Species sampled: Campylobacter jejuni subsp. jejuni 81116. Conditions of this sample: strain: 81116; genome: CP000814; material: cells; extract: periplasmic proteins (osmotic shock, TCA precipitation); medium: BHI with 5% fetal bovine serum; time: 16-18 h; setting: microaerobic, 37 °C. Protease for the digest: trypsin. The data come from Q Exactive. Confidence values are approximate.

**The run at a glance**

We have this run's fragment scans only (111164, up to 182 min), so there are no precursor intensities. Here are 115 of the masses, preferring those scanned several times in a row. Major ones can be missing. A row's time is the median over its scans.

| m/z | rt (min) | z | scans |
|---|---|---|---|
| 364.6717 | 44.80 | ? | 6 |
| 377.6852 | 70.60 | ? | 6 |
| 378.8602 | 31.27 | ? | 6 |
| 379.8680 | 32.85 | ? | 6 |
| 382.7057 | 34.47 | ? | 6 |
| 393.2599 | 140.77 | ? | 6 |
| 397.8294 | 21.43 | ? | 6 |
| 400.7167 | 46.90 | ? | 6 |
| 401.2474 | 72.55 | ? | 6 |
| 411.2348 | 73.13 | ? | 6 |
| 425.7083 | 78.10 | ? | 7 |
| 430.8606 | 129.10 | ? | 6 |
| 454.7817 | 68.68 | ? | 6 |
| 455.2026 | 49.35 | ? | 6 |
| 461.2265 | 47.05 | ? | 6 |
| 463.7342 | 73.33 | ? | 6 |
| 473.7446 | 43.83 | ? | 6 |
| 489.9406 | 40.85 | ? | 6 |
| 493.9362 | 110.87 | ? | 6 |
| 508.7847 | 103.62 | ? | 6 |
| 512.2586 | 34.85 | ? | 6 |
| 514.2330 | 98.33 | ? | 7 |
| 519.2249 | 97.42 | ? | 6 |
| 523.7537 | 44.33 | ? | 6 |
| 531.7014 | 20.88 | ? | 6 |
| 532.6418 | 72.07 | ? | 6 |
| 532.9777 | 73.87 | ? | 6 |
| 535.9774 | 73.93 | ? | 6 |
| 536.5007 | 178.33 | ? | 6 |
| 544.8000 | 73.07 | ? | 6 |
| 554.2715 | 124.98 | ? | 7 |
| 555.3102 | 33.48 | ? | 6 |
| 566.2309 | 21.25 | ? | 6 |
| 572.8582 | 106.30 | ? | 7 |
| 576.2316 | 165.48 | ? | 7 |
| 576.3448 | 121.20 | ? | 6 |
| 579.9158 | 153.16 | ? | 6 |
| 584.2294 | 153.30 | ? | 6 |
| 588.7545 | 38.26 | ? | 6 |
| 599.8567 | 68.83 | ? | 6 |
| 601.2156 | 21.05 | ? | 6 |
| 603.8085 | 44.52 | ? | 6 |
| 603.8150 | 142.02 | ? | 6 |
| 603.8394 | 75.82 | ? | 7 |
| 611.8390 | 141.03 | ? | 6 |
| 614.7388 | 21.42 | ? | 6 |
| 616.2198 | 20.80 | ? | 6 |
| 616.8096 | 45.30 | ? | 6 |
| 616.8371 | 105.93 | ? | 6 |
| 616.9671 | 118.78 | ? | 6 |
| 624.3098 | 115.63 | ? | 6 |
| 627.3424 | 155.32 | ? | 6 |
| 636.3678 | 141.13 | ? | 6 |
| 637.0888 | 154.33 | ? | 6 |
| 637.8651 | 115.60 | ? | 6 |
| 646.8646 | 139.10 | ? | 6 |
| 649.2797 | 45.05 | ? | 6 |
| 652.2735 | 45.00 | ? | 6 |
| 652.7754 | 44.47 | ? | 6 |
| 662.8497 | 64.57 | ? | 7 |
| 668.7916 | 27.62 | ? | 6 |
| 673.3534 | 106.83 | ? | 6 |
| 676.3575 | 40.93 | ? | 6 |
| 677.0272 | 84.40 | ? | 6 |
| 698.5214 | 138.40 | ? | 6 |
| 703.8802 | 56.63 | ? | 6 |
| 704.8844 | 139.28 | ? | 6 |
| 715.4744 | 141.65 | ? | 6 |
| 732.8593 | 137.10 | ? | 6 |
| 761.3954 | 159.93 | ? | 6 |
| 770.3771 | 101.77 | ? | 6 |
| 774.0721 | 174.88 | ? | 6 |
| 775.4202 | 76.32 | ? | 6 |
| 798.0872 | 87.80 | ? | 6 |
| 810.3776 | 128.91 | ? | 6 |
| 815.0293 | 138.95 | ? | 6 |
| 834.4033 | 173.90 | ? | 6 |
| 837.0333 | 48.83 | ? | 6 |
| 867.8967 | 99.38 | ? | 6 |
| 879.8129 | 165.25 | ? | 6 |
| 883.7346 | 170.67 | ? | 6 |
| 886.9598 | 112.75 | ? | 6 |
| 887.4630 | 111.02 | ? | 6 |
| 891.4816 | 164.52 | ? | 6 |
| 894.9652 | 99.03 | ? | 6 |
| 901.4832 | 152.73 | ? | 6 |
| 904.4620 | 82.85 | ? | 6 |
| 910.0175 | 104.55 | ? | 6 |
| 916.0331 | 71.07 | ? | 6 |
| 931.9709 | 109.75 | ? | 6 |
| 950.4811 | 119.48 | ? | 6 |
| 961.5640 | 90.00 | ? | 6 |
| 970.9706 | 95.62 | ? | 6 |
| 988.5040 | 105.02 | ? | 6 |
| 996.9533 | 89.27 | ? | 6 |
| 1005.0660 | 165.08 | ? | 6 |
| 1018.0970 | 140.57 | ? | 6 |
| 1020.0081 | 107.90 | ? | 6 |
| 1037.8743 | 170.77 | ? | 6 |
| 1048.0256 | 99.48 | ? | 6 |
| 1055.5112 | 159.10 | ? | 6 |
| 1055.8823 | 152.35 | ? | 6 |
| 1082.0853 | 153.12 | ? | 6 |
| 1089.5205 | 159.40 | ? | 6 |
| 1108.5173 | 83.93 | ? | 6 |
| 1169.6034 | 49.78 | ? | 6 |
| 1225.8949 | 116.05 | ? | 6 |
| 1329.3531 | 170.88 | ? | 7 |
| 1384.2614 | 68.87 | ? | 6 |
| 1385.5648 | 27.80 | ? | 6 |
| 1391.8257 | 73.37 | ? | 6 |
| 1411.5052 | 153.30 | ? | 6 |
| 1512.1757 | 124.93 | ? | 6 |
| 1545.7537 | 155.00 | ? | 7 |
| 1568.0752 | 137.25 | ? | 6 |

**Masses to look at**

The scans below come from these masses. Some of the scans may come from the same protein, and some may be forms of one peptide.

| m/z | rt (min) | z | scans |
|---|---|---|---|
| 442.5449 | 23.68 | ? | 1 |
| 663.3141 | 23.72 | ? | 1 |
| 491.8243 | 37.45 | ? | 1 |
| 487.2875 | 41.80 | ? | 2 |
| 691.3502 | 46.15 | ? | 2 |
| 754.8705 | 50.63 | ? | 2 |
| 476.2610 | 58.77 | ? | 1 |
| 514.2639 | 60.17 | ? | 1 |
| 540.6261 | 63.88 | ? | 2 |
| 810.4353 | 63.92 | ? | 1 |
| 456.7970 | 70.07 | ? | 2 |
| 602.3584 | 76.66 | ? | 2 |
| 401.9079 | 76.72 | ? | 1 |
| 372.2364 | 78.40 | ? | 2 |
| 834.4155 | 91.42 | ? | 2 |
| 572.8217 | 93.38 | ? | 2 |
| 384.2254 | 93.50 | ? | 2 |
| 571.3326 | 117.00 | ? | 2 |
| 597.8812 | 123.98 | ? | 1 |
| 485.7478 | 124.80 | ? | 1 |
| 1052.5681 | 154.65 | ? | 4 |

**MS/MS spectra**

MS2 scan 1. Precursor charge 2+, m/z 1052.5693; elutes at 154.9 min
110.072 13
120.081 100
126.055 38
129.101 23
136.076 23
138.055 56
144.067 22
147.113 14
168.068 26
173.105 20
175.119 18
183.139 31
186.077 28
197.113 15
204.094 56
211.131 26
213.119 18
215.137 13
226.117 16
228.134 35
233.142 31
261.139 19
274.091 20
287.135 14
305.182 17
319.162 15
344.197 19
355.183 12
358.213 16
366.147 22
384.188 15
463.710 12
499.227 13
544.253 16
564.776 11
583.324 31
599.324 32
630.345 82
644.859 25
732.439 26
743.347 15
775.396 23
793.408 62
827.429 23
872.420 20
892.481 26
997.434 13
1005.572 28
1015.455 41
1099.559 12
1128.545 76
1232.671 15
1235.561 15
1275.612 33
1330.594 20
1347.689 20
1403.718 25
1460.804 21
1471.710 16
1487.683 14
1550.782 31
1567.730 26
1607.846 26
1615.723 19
Ions assigned:
ion	m/z
imm(F)	120.081
y6	630.345
y7	793.408
y9	1005.572
y14	1607.846
y8	892.481
y7-H2O	775.396
imm(Y)	136.076
y1-H2O	129.101
y13	1460.804
y12	1347.689
int PIF	358.213
y3	319.162
b4	384.188
y11	1232.671
y1	147.113
b3	287.135
b10	1099.559
Assignment: TANPIFLDNIIVYPTLDGK
Match confidence: near certain, 99%

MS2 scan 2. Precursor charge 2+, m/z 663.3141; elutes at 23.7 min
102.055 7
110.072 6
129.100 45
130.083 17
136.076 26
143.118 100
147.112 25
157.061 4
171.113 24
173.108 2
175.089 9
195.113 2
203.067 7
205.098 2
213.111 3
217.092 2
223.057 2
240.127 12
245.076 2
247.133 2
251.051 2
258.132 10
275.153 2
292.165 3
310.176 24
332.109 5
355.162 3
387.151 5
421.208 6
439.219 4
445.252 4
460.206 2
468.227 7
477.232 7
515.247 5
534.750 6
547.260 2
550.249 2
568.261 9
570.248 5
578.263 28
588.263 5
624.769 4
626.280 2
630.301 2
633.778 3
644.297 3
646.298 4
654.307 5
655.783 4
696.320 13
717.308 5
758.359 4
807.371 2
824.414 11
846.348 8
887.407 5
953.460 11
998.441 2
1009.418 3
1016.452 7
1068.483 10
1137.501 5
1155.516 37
Ions assigned:
ion	m/z
a2	143.118
y9	1155.516
y9^2+	578.263
imm(Y)	136.076
y1	147.112
b2	171.113
y2	310.176
y5	696.320
y7	953.460
y6	824.414
y8	1068.483
y4	568.261
y7^2+	477.232
int SD	203.067
b9	1016.452
imm(E)	102.055
y7-H2O^2+	468.227
y3-H2O	421.208
y8^2+	534.750
y9-H2O	1137.501
b8	887.407
int EKQE	515.247
int QEE	387.151
int SDE	332.109
parent-H2O^2+	654.307
y3	439.219
y2-H2O	292.165
b4-H2O	355.162
int DE	245.076
b9-H2O	998.441
y4-H2O	550.249
int SDEK	460.206
Assignment: GISDEKQEEYK
Match confidence: near certain, 99%

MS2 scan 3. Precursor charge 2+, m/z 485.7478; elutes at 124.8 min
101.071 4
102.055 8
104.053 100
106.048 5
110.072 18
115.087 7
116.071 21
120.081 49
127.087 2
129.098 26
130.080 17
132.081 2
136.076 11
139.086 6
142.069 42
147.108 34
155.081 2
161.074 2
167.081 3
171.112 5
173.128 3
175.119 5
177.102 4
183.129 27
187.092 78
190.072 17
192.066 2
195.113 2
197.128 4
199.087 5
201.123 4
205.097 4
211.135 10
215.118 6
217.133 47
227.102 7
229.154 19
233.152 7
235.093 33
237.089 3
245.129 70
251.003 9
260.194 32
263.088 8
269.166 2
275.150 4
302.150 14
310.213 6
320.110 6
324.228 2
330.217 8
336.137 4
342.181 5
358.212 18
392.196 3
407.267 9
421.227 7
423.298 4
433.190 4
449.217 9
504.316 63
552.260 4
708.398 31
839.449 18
Ions assigned:
ion	m/z
imm(M)	104.053
y4	504.316
imm(F)	120.081
a2	235.093
y2	260.194
y6	708.398
int PFI	358.212
y7	839.449
int GFP	302.150
int GFPF	449.217
y3	407.267
b2	263.088
b3	320.110
int MGFP	433.190
int MGF	336.137
int FPF	392.196
Assignment: MMGFPFIK
Match confidence: near certain, 99%

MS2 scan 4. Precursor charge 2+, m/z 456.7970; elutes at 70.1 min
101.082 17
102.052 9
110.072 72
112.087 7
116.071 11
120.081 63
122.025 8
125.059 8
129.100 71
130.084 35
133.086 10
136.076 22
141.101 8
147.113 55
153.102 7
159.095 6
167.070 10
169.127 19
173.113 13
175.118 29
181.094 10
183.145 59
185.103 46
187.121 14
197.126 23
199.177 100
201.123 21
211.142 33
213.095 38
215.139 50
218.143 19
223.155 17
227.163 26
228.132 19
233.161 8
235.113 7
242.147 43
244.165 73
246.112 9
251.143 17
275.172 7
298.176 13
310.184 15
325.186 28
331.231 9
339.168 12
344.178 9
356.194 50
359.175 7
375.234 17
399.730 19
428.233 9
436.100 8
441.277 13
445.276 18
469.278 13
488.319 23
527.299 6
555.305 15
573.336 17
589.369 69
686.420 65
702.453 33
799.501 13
Ions assigned:
ion	m/z
y6	686.420
y1	147.113
y2-NH3	201.123
y4	445.276
y5	573.336
y7	799.501
y3	331.231
Assignment: LILQNIAK
Match confidence: very likely, 95%
Looks chimeric with: DPLTITVR (2+), giving y1 175.118, y3 375.234, y4 488.319, y5 589.369, y6 702.453

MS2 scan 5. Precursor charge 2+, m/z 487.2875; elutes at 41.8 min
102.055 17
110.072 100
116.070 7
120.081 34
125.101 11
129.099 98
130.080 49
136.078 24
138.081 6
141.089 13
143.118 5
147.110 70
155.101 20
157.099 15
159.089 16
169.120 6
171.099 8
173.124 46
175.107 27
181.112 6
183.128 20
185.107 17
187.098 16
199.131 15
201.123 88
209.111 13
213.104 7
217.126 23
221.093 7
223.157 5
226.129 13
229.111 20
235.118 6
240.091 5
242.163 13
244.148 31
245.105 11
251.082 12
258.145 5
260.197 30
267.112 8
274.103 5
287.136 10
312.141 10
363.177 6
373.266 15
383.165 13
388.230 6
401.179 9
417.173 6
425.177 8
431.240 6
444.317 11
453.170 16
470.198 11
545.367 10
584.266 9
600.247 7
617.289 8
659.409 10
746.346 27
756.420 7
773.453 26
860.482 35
Ions assigned:
ion	m/z
b2	201.123
y1	147.110
y8	860.482
y2	260.197
y7	773.453
y4	444.317
y5	545.367
y6	659.409
int NTA	287.136
int NNTA	401.179
b6-NH3	584.266
y7-NH3	756.420
int SNNT	417.173
Assignment: LSNNTAILK
Match confidence: near certain, 99%

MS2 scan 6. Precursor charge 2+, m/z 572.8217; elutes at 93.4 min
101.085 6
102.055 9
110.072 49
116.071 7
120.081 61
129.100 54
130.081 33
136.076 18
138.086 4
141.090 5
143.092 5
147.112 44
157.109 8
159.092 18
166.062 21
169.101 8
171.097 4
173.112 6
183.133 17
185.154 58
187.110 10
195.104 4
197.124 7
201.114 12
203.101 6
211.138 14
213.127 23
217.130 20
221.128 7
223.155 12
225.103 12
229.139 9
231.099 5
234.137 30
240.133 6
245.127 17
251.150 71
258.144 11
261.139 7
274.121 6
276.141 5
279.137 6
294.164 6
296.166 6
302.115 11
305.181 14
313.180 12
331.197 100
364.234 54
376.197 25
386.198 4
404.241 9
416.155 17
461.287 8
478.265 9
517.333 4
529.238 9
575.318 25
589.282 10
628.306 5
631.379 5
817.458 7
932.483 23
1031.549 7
Ions assigned:
ion	m/z
y1	147.112
y8	932.483
imm(W)	159.092
y3	305.181
y9	1031.549
y7	817.458
y6	631.379
b5	628.306
y5	517.333
Assignment: IVDWNLVSAK
Match confidence: very likely, 90%

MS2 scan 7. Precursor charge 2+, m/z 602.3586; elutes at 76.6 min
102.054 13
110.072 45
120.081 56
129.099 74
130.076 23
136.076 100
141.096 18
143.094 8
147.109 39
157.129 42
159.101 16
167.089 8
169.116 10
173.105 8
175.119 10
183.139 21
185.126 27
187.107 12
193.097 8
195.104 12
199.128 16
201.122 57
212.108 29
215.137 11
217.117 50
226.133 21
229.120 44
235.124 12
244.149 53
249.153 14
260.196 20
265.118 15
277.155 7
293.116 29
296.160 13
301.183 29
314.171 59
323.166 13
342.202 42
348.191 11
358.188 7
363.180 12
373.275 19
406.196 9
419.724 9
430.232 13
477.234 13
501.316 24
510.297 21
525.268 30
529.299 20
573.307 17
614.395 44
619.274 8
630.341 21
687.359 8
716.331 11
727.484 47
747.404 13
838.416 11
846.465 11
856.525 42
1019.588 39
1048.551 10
Ions assigned:
ion	m/z
imm(Y)	136.076
y6	727.484
y5	614.395
y7	856.525
y8	1019.588
b2	185.126
y4	501.316
y8^2+	510.297
b9^2+	529.299
imm(E)	102.054
b4	477.234
b3	348.191
int LYE	406.196
Assignment: ALYEILTRPK
Match confidence: near certain, 99%

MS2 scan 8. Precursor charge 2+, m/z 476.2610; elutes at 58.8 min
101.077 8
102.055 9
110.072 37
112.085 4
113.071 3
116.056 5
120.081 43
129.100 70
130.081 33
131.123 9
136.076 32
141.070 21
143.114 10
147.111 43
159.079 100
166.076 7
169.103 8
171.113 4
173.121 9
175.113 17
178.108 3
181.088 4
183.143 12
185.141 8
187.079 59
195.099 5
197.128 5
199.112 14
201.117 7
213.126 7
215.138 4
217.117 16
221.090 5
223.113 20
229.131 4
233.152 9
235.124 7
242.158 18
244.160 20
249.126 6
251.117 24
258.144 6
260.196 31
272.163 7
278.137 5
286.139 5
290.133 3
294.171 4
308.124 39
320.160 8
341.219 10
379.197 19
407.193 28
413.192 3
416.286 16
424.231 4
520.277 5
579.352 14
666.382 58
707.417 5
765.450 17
Ions assigned:
ion	m/z
y6	666.382
y1	147.111
int SYG	308.124
imm(Y)	136.076
y2	260.196
int VSYG	407.193
y7	765.450
y4	416.286
y5	579.352
int YGV	320.160
a3	258.144
b3	286.139
Assignment: DAVSYGVIK
Match confidence: very likely, 90%

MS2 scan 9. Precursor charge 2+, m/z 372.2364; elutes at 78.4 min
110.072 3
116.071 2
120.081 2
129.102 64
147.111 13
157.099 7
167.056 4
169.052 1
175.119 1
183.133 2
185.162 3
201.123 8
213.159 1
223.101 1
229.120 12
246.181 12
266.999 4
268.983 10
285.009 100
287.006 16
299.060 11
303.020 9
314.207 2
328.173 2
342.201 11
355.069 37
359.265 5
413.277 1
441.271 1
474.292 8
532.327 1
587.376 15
Ions assigned:
ion	m/z
a2	129.102
y5	587.376
y1	147.111
y2	246.181
int LDI	342.201
y4	474.292
b2	157.099
y3	359.265
int VLDI	441.271
Assignment: GVLDIVK
Match confidence: very likely, 90%

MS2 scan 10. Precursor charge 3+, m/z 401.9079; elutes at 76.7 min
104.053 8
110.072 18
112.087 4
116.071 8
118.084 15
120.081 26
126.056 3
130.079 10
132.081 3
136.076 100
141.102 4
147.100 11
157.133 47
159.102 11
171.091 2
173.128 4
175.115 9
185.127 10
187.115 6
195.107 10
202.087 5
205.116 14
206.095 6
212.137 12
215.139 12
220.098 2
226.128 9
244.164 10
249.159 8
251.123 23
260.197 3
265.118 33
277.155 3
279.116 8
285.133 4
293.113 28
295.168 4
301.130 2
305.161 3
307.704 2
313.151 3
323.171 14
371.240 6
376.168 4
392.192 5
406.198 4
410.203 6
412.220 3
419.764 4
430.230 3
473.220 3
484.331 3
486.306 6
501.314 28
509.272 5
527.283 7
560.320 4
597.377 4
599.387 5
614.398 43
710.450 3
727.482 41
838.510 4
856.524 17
Same neutral mass as scan 7, in a different charge state and at about the same time. Recurring here: that scan's b2, y4, y5, y6 and y7.
Ions assigned:
ion	m/z
imm(Y)	136.076
a2	157.133
y5	614.398
y6	727.482
int YE-CO	265.118
int YE	293.113
y4	501.314
y7	856.524
int LT	215.139
y2	244.164
b2	185.127
int LY-CO	249.159
int LTR	371.240
y7-H2O	838.510
int LYE	406.198
imm(R-NH3)	112.087
y5-NH3	597.377
y7-H2O^2+	419.764
int LY	277.155
y6-NH3	710.450
y5^2+	307.704
Assignment: ALYEILTRPK
Match confidence: near certain, 99%

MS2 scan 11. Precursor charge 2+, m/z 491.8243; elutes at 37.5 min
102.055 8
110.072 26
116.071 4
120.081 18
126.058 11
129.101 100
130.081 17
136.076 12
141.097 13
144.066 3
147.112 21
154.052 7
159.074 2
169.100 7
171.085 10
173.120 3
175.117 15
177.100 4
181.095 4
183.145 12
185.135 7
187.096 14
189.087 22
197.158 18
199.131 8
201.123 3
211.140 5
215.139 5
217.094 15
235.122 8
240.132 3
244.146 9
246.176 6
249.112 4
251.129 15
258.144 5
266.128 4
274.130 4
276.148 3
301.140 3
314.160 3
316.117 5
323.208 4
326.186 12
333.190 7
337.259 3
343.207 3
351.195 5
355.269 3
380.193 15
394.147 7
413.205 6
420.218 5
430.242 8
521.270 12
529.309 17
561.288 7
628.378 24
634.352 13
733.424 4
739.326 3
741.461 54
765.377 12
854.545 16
Ions assigned:
ion	m/z
y7	741.461
y6	628.378
y5	529.309
y8	854.545
y1	175.117
y3-NH3	326.186
y4	430.242
b3-H2O	337.259
y3	343.207
b3	355.269
Assignment: KIIVVSPAR
Match confidence: near certain, 99%

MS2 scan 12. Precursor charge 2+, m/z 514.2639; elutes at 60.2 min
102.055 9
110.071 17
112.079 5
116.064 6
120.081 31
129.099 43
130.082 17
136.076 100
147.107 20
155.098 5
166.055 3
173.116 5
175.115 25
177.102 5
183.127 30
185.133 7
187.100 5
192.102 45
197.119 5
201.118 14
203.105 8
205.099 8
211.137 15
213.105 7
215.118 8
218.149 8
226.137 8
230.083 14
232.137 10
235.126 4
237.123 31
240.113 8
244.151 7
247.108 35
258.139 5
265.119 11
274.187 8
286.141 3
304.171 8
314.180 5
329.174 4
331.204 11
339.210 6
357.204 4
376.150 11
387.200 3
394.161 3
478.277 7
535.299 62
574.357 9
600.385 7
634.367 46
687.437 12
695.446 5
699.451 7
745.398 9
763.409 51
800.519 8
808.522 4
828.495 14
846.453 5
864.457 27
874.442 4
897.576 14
Ions assigned:
ion	m/z
imm(Y)	136.076
y5	535.299
y7	763.409
y6	634.367
b2-H2O	247.108
imm(F)	120.081
a2	237.123
y8	864.457
b3-H2O	376.150
b2	265.119
y2	232.137
y7-H2O	745.398
imm(E)	102.055
y4	478.277
y3-NH3	314.180
y8-H2O	846.453
b3	394.161
int EVG	286.141
Assignment: YTEVGFVGR
Match confidence: near certain, 99%

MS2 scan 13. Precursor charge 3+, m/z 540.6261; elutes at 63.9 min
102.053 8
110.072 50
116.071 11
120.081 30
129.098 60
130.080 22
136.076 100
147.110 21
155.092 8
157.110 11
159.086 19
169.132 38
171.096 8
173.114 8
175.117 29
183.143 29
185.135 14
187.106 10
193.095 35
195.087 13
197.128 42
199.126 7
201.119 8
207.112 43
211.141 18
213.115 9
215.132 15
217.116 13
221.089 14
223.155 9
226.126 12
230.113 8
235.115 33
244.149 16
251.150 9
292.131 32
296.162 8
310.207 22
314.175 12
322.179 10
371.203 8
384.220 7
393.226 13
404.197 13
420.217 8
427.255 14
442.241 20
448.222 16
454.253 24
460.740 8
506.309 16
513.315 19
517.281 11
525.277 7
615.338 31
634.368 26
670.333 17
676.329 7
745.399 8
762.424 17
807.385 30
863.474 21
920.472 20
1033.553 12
Ions assigned:
ion	m/z
imm(Y)	136.076
imm(H)	110.072
a2	207.112
b3	292.131
y11^2+	615.338
y7	807.385
y1	175.117
y4	454.253
y8	920.472
y6	670.333
y7^2+	404.197
y9	1033.553
y9^2+	517.281
y1-H2O	157.110
y8^2+	460.740
Assignment: AYGVPVILHTDHAAR
Match confidence: near certain, 99%

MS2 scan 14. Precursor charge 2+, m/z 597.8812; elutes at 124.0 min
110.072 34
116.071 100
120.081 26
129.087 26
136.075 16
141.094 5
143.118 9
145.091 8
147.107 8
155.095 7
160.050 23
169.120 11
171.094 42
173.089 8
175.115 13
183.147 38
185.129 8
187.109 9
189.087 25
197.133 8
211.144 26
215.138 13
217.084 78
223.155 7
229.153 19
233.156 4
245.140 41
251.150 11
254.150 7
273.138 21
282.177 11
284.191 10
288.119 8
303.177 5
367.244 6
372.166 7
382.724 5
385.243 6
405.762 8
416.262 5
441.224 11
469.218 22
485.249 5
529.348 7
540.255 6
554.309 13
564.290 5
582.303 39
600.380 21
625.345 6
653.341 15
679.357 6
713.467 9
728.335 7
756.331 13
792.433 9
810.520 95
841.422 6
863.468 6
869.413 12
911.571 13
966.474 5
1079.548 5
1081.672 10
Ions assigned:
ion	m/z
y8	810.520
y6	600.380
y9	911.571
y11	1081.672
y7	713.467
a2	143.118
y8^2+	405.762
y5	529.348
b4	385.243
y3	303.177
y4	416.262
Assignment: IGLTPIALIGAR
Match confidence: near certain, 99%

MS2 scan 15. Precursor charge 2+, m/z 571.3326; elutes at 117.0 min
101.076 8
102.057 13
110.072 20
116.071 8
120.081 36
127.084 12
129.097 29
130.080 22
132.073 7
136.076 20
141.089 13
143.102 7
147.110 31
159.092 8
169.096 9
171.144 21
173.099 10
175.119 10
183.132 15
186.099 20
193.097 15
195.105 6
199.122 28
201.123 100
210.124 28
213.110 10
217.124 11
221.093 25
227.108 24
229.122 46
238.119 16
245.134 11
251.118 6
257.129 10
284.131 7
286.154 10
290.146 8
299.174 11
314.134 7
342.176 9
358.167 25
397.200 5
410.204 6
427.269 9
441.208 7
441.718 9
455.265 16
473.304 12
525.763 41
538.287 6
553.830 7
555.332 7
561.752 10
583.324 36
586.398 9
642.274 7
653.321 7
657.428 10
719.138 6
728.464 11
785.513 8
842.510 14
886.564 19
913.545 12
Ions assigned:
ion	m/z
a2	201.123
b2	229.122
y1	147.110
y8	842.510
y4	473.304
y9	913.545
y7	728.464
y6	657.428
y5	586.398
Assignment: DLANAALNLVK
Match confidence: near certain, 99%

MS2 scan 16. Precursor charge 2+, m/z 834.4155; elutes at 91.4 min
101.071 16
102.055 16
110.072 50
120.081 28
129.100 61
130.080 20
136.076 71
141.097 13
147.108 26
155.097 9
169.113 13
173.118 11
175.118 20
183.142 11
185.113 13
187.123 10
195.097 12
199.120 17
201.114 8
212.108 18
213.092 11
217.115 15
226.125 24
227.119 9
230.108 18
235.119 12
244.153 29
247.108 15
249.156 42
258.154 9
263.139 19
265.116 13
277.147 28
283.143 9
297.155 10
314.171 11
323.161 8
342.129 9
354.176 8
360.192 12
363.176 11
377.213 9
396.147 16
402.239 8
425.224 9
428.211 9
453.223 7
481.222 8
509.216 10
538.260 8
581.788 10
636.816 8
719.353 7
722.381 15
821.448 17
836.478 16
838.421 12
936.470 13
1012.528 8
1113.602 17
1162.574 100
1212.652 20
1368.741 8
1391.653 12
Ions assigned:
ion	m/z
y10	1162.574
imm(Y)	136.076
a2	249.156
y1	175.118
y7	821.448
imm(E)	102.055
imm(Q)	101.071
y6	722.381
y8	936.470
b3-H2O	360.192
y10^2+	581.788
int PED	342.129
y11-H2O^2+	636.816
y4	538.260
Assignment: LYTQPEDVALAYER
Match confidence: near certain, 99%

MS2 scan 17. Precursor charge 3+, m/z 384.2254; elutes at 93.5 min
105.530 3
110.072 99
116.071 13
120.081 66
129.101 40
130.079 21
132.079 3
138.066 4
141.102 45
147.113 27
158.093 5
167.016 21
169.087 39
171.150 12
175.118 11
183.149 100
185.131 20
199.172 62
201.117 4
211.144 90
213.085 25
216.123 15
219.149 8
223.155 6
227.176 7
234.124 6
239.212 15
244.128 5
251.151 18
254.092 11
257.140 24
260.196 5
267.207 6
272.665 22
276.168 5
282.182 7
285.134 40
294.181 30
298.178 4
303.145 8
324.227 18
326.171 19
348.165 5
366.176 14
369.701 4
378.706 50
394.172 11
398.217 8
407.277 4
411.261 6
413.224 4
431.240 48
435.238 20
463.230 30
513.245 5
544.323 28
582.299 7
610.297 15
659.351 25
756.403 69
Ions assigned:
ion	m/z
imm(H)	110.072
y6	756.403
imm(F)	120.081
y6^2+	378.706
y3	431.240
a2	141.102
y1-H2O	129.101
int PDIH	463.230
y2	294.181
y4	544.323
y1	147.113
y5	659.351
y4^2+	272.665
int IPD	326.171
int PII	324.227
int PDIHF	610.297
y3^2+	216.123
int DIH	366.176
int IHF	398.217
b3	282.182
int DIHF	513.245
y2-H2O	276.168
y6-H2O^2+	369.701
Assignment: APIIPDIHFK
Match confidence: near certain, 99%

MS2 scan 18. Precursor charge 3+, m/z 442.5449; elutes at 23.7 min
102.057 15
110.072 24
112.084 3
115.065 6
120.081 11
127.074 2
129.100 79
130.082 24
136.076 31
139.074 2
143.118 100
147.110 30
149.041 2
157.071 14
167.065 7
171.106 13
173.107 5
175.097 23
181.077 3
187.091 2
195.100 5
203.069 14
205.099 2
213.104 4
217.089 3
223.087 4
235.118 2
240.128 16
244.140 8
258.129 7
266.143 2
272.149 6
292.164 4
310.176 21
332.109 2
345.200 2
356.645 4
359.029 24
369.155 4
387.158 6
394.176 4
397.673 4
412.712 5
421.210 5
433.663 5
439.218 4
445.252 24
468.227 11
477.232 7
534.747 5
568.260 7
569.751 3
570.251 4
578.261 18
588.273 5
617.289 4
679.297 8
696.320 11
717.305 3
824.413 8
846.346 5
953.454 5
The same neutral mass as scan 2, at another charge and at about the same time. Recurring here: that scan's y3, y4, y5, y6, y7, y7^2+, y8^2+ and y9^2+.
Ions assigned:
ion	m/z
a2	143.118
y1-H2O	129.100
imm(Y)	136.076
y1	147.110
y2	310.176
y9^2+	578.261
y5	696.320
y7-H2O^2+	468.227
y5-NH3	679.297
y6	824.413
y4	568.260
y7^2+	477.232
y8^2+	534.747
y3-H2O	421.210
y6^2+	412.712
y7	953.454
y3	439.218
y2-H2O	292.164
y9-NH3^2+	569.751
int SDE	332.109
Assignment: GISDEKQEEYK
Match confidence: near certain, 99%

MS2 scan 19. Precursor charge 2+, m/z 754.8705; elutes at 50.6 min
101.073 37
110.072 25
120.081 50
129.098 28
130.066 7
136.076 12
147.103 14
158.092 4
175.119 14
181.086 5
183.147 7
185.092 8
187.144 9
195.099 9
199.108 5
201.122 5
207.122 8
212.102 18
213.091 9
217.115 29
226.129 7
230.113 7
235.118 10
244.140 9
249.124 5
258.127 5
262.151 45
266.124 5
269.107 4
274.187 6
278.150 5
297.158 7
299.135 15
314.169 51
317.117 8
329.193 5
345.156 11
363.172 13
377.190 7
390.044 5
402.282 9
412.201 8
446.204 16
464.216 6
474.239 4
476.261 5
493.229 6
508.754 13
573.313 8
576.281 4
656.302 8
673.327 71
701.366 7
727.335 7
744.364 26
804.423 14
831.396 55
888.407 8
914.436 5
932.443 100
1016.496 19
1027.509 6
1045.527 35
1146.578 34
Ions assigned:
ion	m/z
y9	932.443
y6	673.327
y8	831.396
imm(F)	120.081
y2	262.151
y10	1045.527
y11	1146.578
y7	744.364
int QT-H2O	212.102
b4-H2O	446.204
y1	175.119
b3-H2O	345.156
y2-H2O	244.140
y6-NH3	656.302
y7-NH3	727.335
int QT	230.113
int PAQ	297.158
b4	464.216
y10-H2O	1027.509
y9-H2O	914.436
y1-NH3	158.092
Assignment: FSQTLTSAPAQDSR
Match confidence: near certain, 99%

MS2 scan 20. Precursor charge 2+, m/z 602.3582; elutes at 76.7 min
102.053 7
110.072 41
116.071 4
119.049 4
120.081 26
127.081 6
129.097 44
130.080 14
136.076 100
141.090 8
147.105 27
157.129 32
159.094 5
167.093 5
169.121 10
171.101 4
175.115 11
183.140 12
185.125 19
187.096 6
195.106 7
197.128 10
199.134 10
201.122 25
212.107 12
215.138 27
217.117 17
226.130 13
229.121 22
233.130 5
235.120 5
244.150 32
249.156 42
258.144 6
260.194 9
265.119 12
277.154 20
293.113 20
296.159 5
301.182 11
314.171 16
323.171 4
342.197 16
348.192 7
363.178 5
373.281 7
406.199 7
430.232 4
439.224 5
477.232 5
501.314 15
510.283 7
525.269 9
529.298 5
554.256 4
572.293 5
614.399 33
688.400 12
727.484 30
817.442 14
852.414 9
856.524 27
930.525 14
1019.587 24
The same neutral mass as scan 10, at another charge and at about the same time. Shared peaks include that scan's y4, y5, y6 and y7.
Ions assigned:
ion	m/z
imm(Y)	136.076
y5	614.399
y6	727.484
y7	856.524
y8	1019.587
y4	501.314
int LYE	406.199
b3	348.192
b4	477.232
Assignment: ALYEILTRPK
Match confidence: near certain, 99%

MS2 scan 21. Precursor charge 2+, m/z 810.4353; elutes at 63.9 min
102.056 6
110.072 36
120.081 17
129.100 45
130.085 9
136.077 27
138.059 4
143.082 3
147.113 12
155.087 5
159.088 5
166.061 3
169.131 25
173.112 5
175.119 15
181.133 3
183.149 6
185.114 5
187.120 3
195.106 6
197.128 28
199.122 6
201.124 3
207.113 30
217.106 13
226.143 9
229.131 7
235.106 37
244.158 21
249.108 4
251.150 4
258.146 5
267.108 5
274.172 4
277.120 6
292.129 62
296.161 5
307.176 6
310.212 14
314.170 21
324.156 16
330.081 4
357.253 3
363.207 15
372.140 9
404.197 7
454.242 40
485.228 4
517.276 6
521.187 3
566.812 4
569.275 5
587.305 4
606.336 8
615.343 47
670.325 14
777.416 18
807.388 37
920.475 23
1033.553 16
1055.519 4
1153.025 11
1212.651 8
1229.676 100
The same neutral mass as scan 13, at another charge and at about the same time. Recurring here: that scan's y1, y6, y7, y7^2+, y8, y9, y9^2+ and y11^2+.
Ions assigned:
ion	m/z
y11	1229.676
b3	292.129
y11^2+	615.343
y7	807.388
b2	235.106
imm(H)	110.072
a2	207.113
int VP	197.128
imm(Y)	136.077
y8	920.475
y9	1033.553
y1	175.119
y6	670.325
int PVI	310.212
y11-NH3	1212.651
y11-H2O^2+	606.336
y7^2+	404.197
y2-NH3	229.131
y9^2+	517.276
y5	569.275
int LH	251.150
y10^2+	566.812
int AA	143.082
Assignment: AYGVPVILHTDHAAR
Match confidence: near certain, 99%

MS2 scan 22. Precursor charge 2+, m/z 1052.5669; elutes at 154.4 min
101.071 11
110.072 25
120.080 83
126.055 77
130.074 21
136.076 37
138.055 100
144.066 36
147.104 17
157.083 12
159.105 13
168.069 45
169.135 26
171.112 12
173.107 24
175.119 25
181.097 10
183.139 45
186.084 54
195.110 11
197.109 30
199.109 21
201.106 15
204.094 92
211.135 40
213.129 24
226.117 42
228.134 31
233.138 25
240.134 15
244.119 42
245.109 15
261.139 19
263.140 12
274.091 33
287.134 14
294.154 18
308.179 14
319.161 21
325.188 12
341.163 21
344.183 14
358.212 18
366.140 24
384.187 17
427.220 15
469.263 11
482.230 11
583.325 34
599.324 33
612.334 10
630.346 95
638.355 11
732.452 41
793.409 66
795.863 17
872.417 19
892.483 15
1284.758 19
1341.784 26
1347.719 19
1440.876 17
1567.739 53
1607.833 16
The same precursor as scan 1 and at about the same time. The peaks in common include that scan's b3, b4, y3, y6, y7, y8 and y12.
Ions assigned:
ion	m/z
y6	630.346
imm(F)	120.080
y7	793.409
imm(Y)	136.076
y3	319.161
y12	1347.719
int PIF	358.212
b4	384.187
y8	892.483
int PTLD	427.220
b3	287.134
int NPI	325.188
y6-H2O	612.334
Assignment: TANPIFLDNIIVYPTLDGK
Match confidence: very likely, 90%

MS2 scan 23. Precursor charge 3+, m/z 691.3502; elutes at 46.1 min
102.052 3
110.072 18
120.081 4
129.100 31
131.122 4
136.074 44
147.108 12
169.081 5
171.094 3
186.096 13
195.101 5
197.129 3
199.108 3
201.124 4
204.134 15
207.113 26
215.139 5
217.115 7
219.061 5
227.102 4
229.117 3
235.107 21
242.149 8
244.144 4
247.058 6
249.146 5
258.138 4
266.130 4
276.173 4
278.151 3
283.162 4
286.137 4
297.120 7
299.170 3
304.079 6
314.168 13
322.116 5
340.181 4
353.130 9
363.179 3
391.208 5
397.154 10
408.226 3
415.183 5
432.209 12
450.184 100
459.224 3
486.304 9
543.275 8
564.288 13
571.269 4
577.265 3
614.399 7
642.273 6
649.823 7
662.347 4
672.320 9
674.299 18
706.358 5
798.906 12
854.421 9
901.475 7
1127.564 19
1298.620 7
Ions assigned:
ion	m/z
imm(Y)	136.074
a2	207.113
b2	235.107
y10	1127.564
y10^2+	564.288
y15^2+	798.906
y16-NH3^2+	854.421
y4	486.304
y8	901.475
y12^2+	649.823
y5	614.399
y12	1298.620
int PEGDDK	642.273
y13^2+	706.358
int LQG	299.170
b4-NH3	459.224
Assignment: AYLQGQIGNPEGDDKPNKK
Match confidence: very likely, 90%

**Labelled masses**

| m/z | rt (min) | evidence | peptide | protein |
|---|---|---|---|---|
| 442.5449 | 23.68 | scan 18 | GISDEKQEEYK | hslU |
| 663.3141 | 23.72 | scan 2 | GISDEKQEEYK | hslU |
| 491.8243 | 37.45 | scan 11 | KIIVVSPAR | Uncharacterized protein (A0A5T0DQB1) |
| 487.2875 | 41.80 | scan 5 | LSNNTAILK | Uncharacterized protein (A0A5T0DQB1) |
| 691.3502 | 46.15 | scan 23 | AYLQGQIGNPEGDDKPNKK | fba |
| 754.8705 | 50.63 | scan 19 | FSQTLTSAPAQDSR | Uncharacterized protein (A0A5T0DQB1) |
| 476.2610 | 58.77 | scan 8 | DAVSYGVIK | fba (or a close relative) |
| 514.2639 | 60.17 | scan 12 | YTEVGFVGR | hslU |
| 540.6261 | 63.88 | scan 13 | AYGVPVILHTDHAAR | fba |
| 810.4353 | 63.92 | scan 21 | AYGVPVILHTDHAAR | fba |
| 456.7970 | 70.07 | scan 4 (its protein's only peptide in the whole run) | LILQNIAK | Hydrogenase small subunit (A0A6F9MYF2) (rests on one peptide) |
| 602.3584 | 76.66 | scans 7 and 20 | ALYEILTRPK | hslU |
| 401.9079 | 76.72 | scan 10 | ALYEILTRPK | hslU |
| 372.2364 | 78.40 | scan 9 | GVLDIVK | fba |
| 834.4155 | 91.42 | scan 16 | LYTQPEDVALAYER | fba |
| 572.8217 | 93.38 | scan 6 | IVDWNLVSAK | Uncharacterized protein (A0A5T0DQB1) |
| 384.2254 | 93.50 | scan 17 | APIIPDIHFK | pgi |
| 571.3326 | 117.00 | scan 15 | DLANAALNLVK | hslU |
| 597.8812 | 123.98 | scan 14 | IGLTPIALIGAR | pgi |
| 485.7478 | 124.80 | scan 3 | MMGFPFIK | hslU |
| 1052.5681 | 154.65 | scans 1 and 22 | TANPIFLDNIIVYPTLDGK | Uncharacterized protein (A0A5T0DQB1) |

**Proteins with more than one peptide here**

- Scans 1, 5, 6, 11, 19 and 22: 5 peptides of Uncharacterized protein (A9333_06725, A0A5T0DQB1). These scans cover residues 43-61, 143-175 and 218-226 of its 332 residues.
- Scans 2, 3, 7, 10, 12, 15, 18 and 20: 5 peptides of ATP-dependent protease ATPase subunit HslU (hslU, A8FL80). These scans cover residues 72-79, 85-93, 101-111, 141-151 and 335-344 of its 439 residues.
- Scans 8, 9, 13, 16, 21 and 23: 5 peptides of Fructose-bisphosphate aldolase (fba, Q0PAS0). These scans cover residues 2-8, 94-108, 190-203, 272-280 and 304-322 of its 354 residues. 1 of the peptides could also come from a close relative.
- Scans 14 and 17: 2 peptides of Glucose-6-phosphate isomerase (pgi, Q9PMD4). These scans cover residues 270-281 and 310-319 of its 406 residues.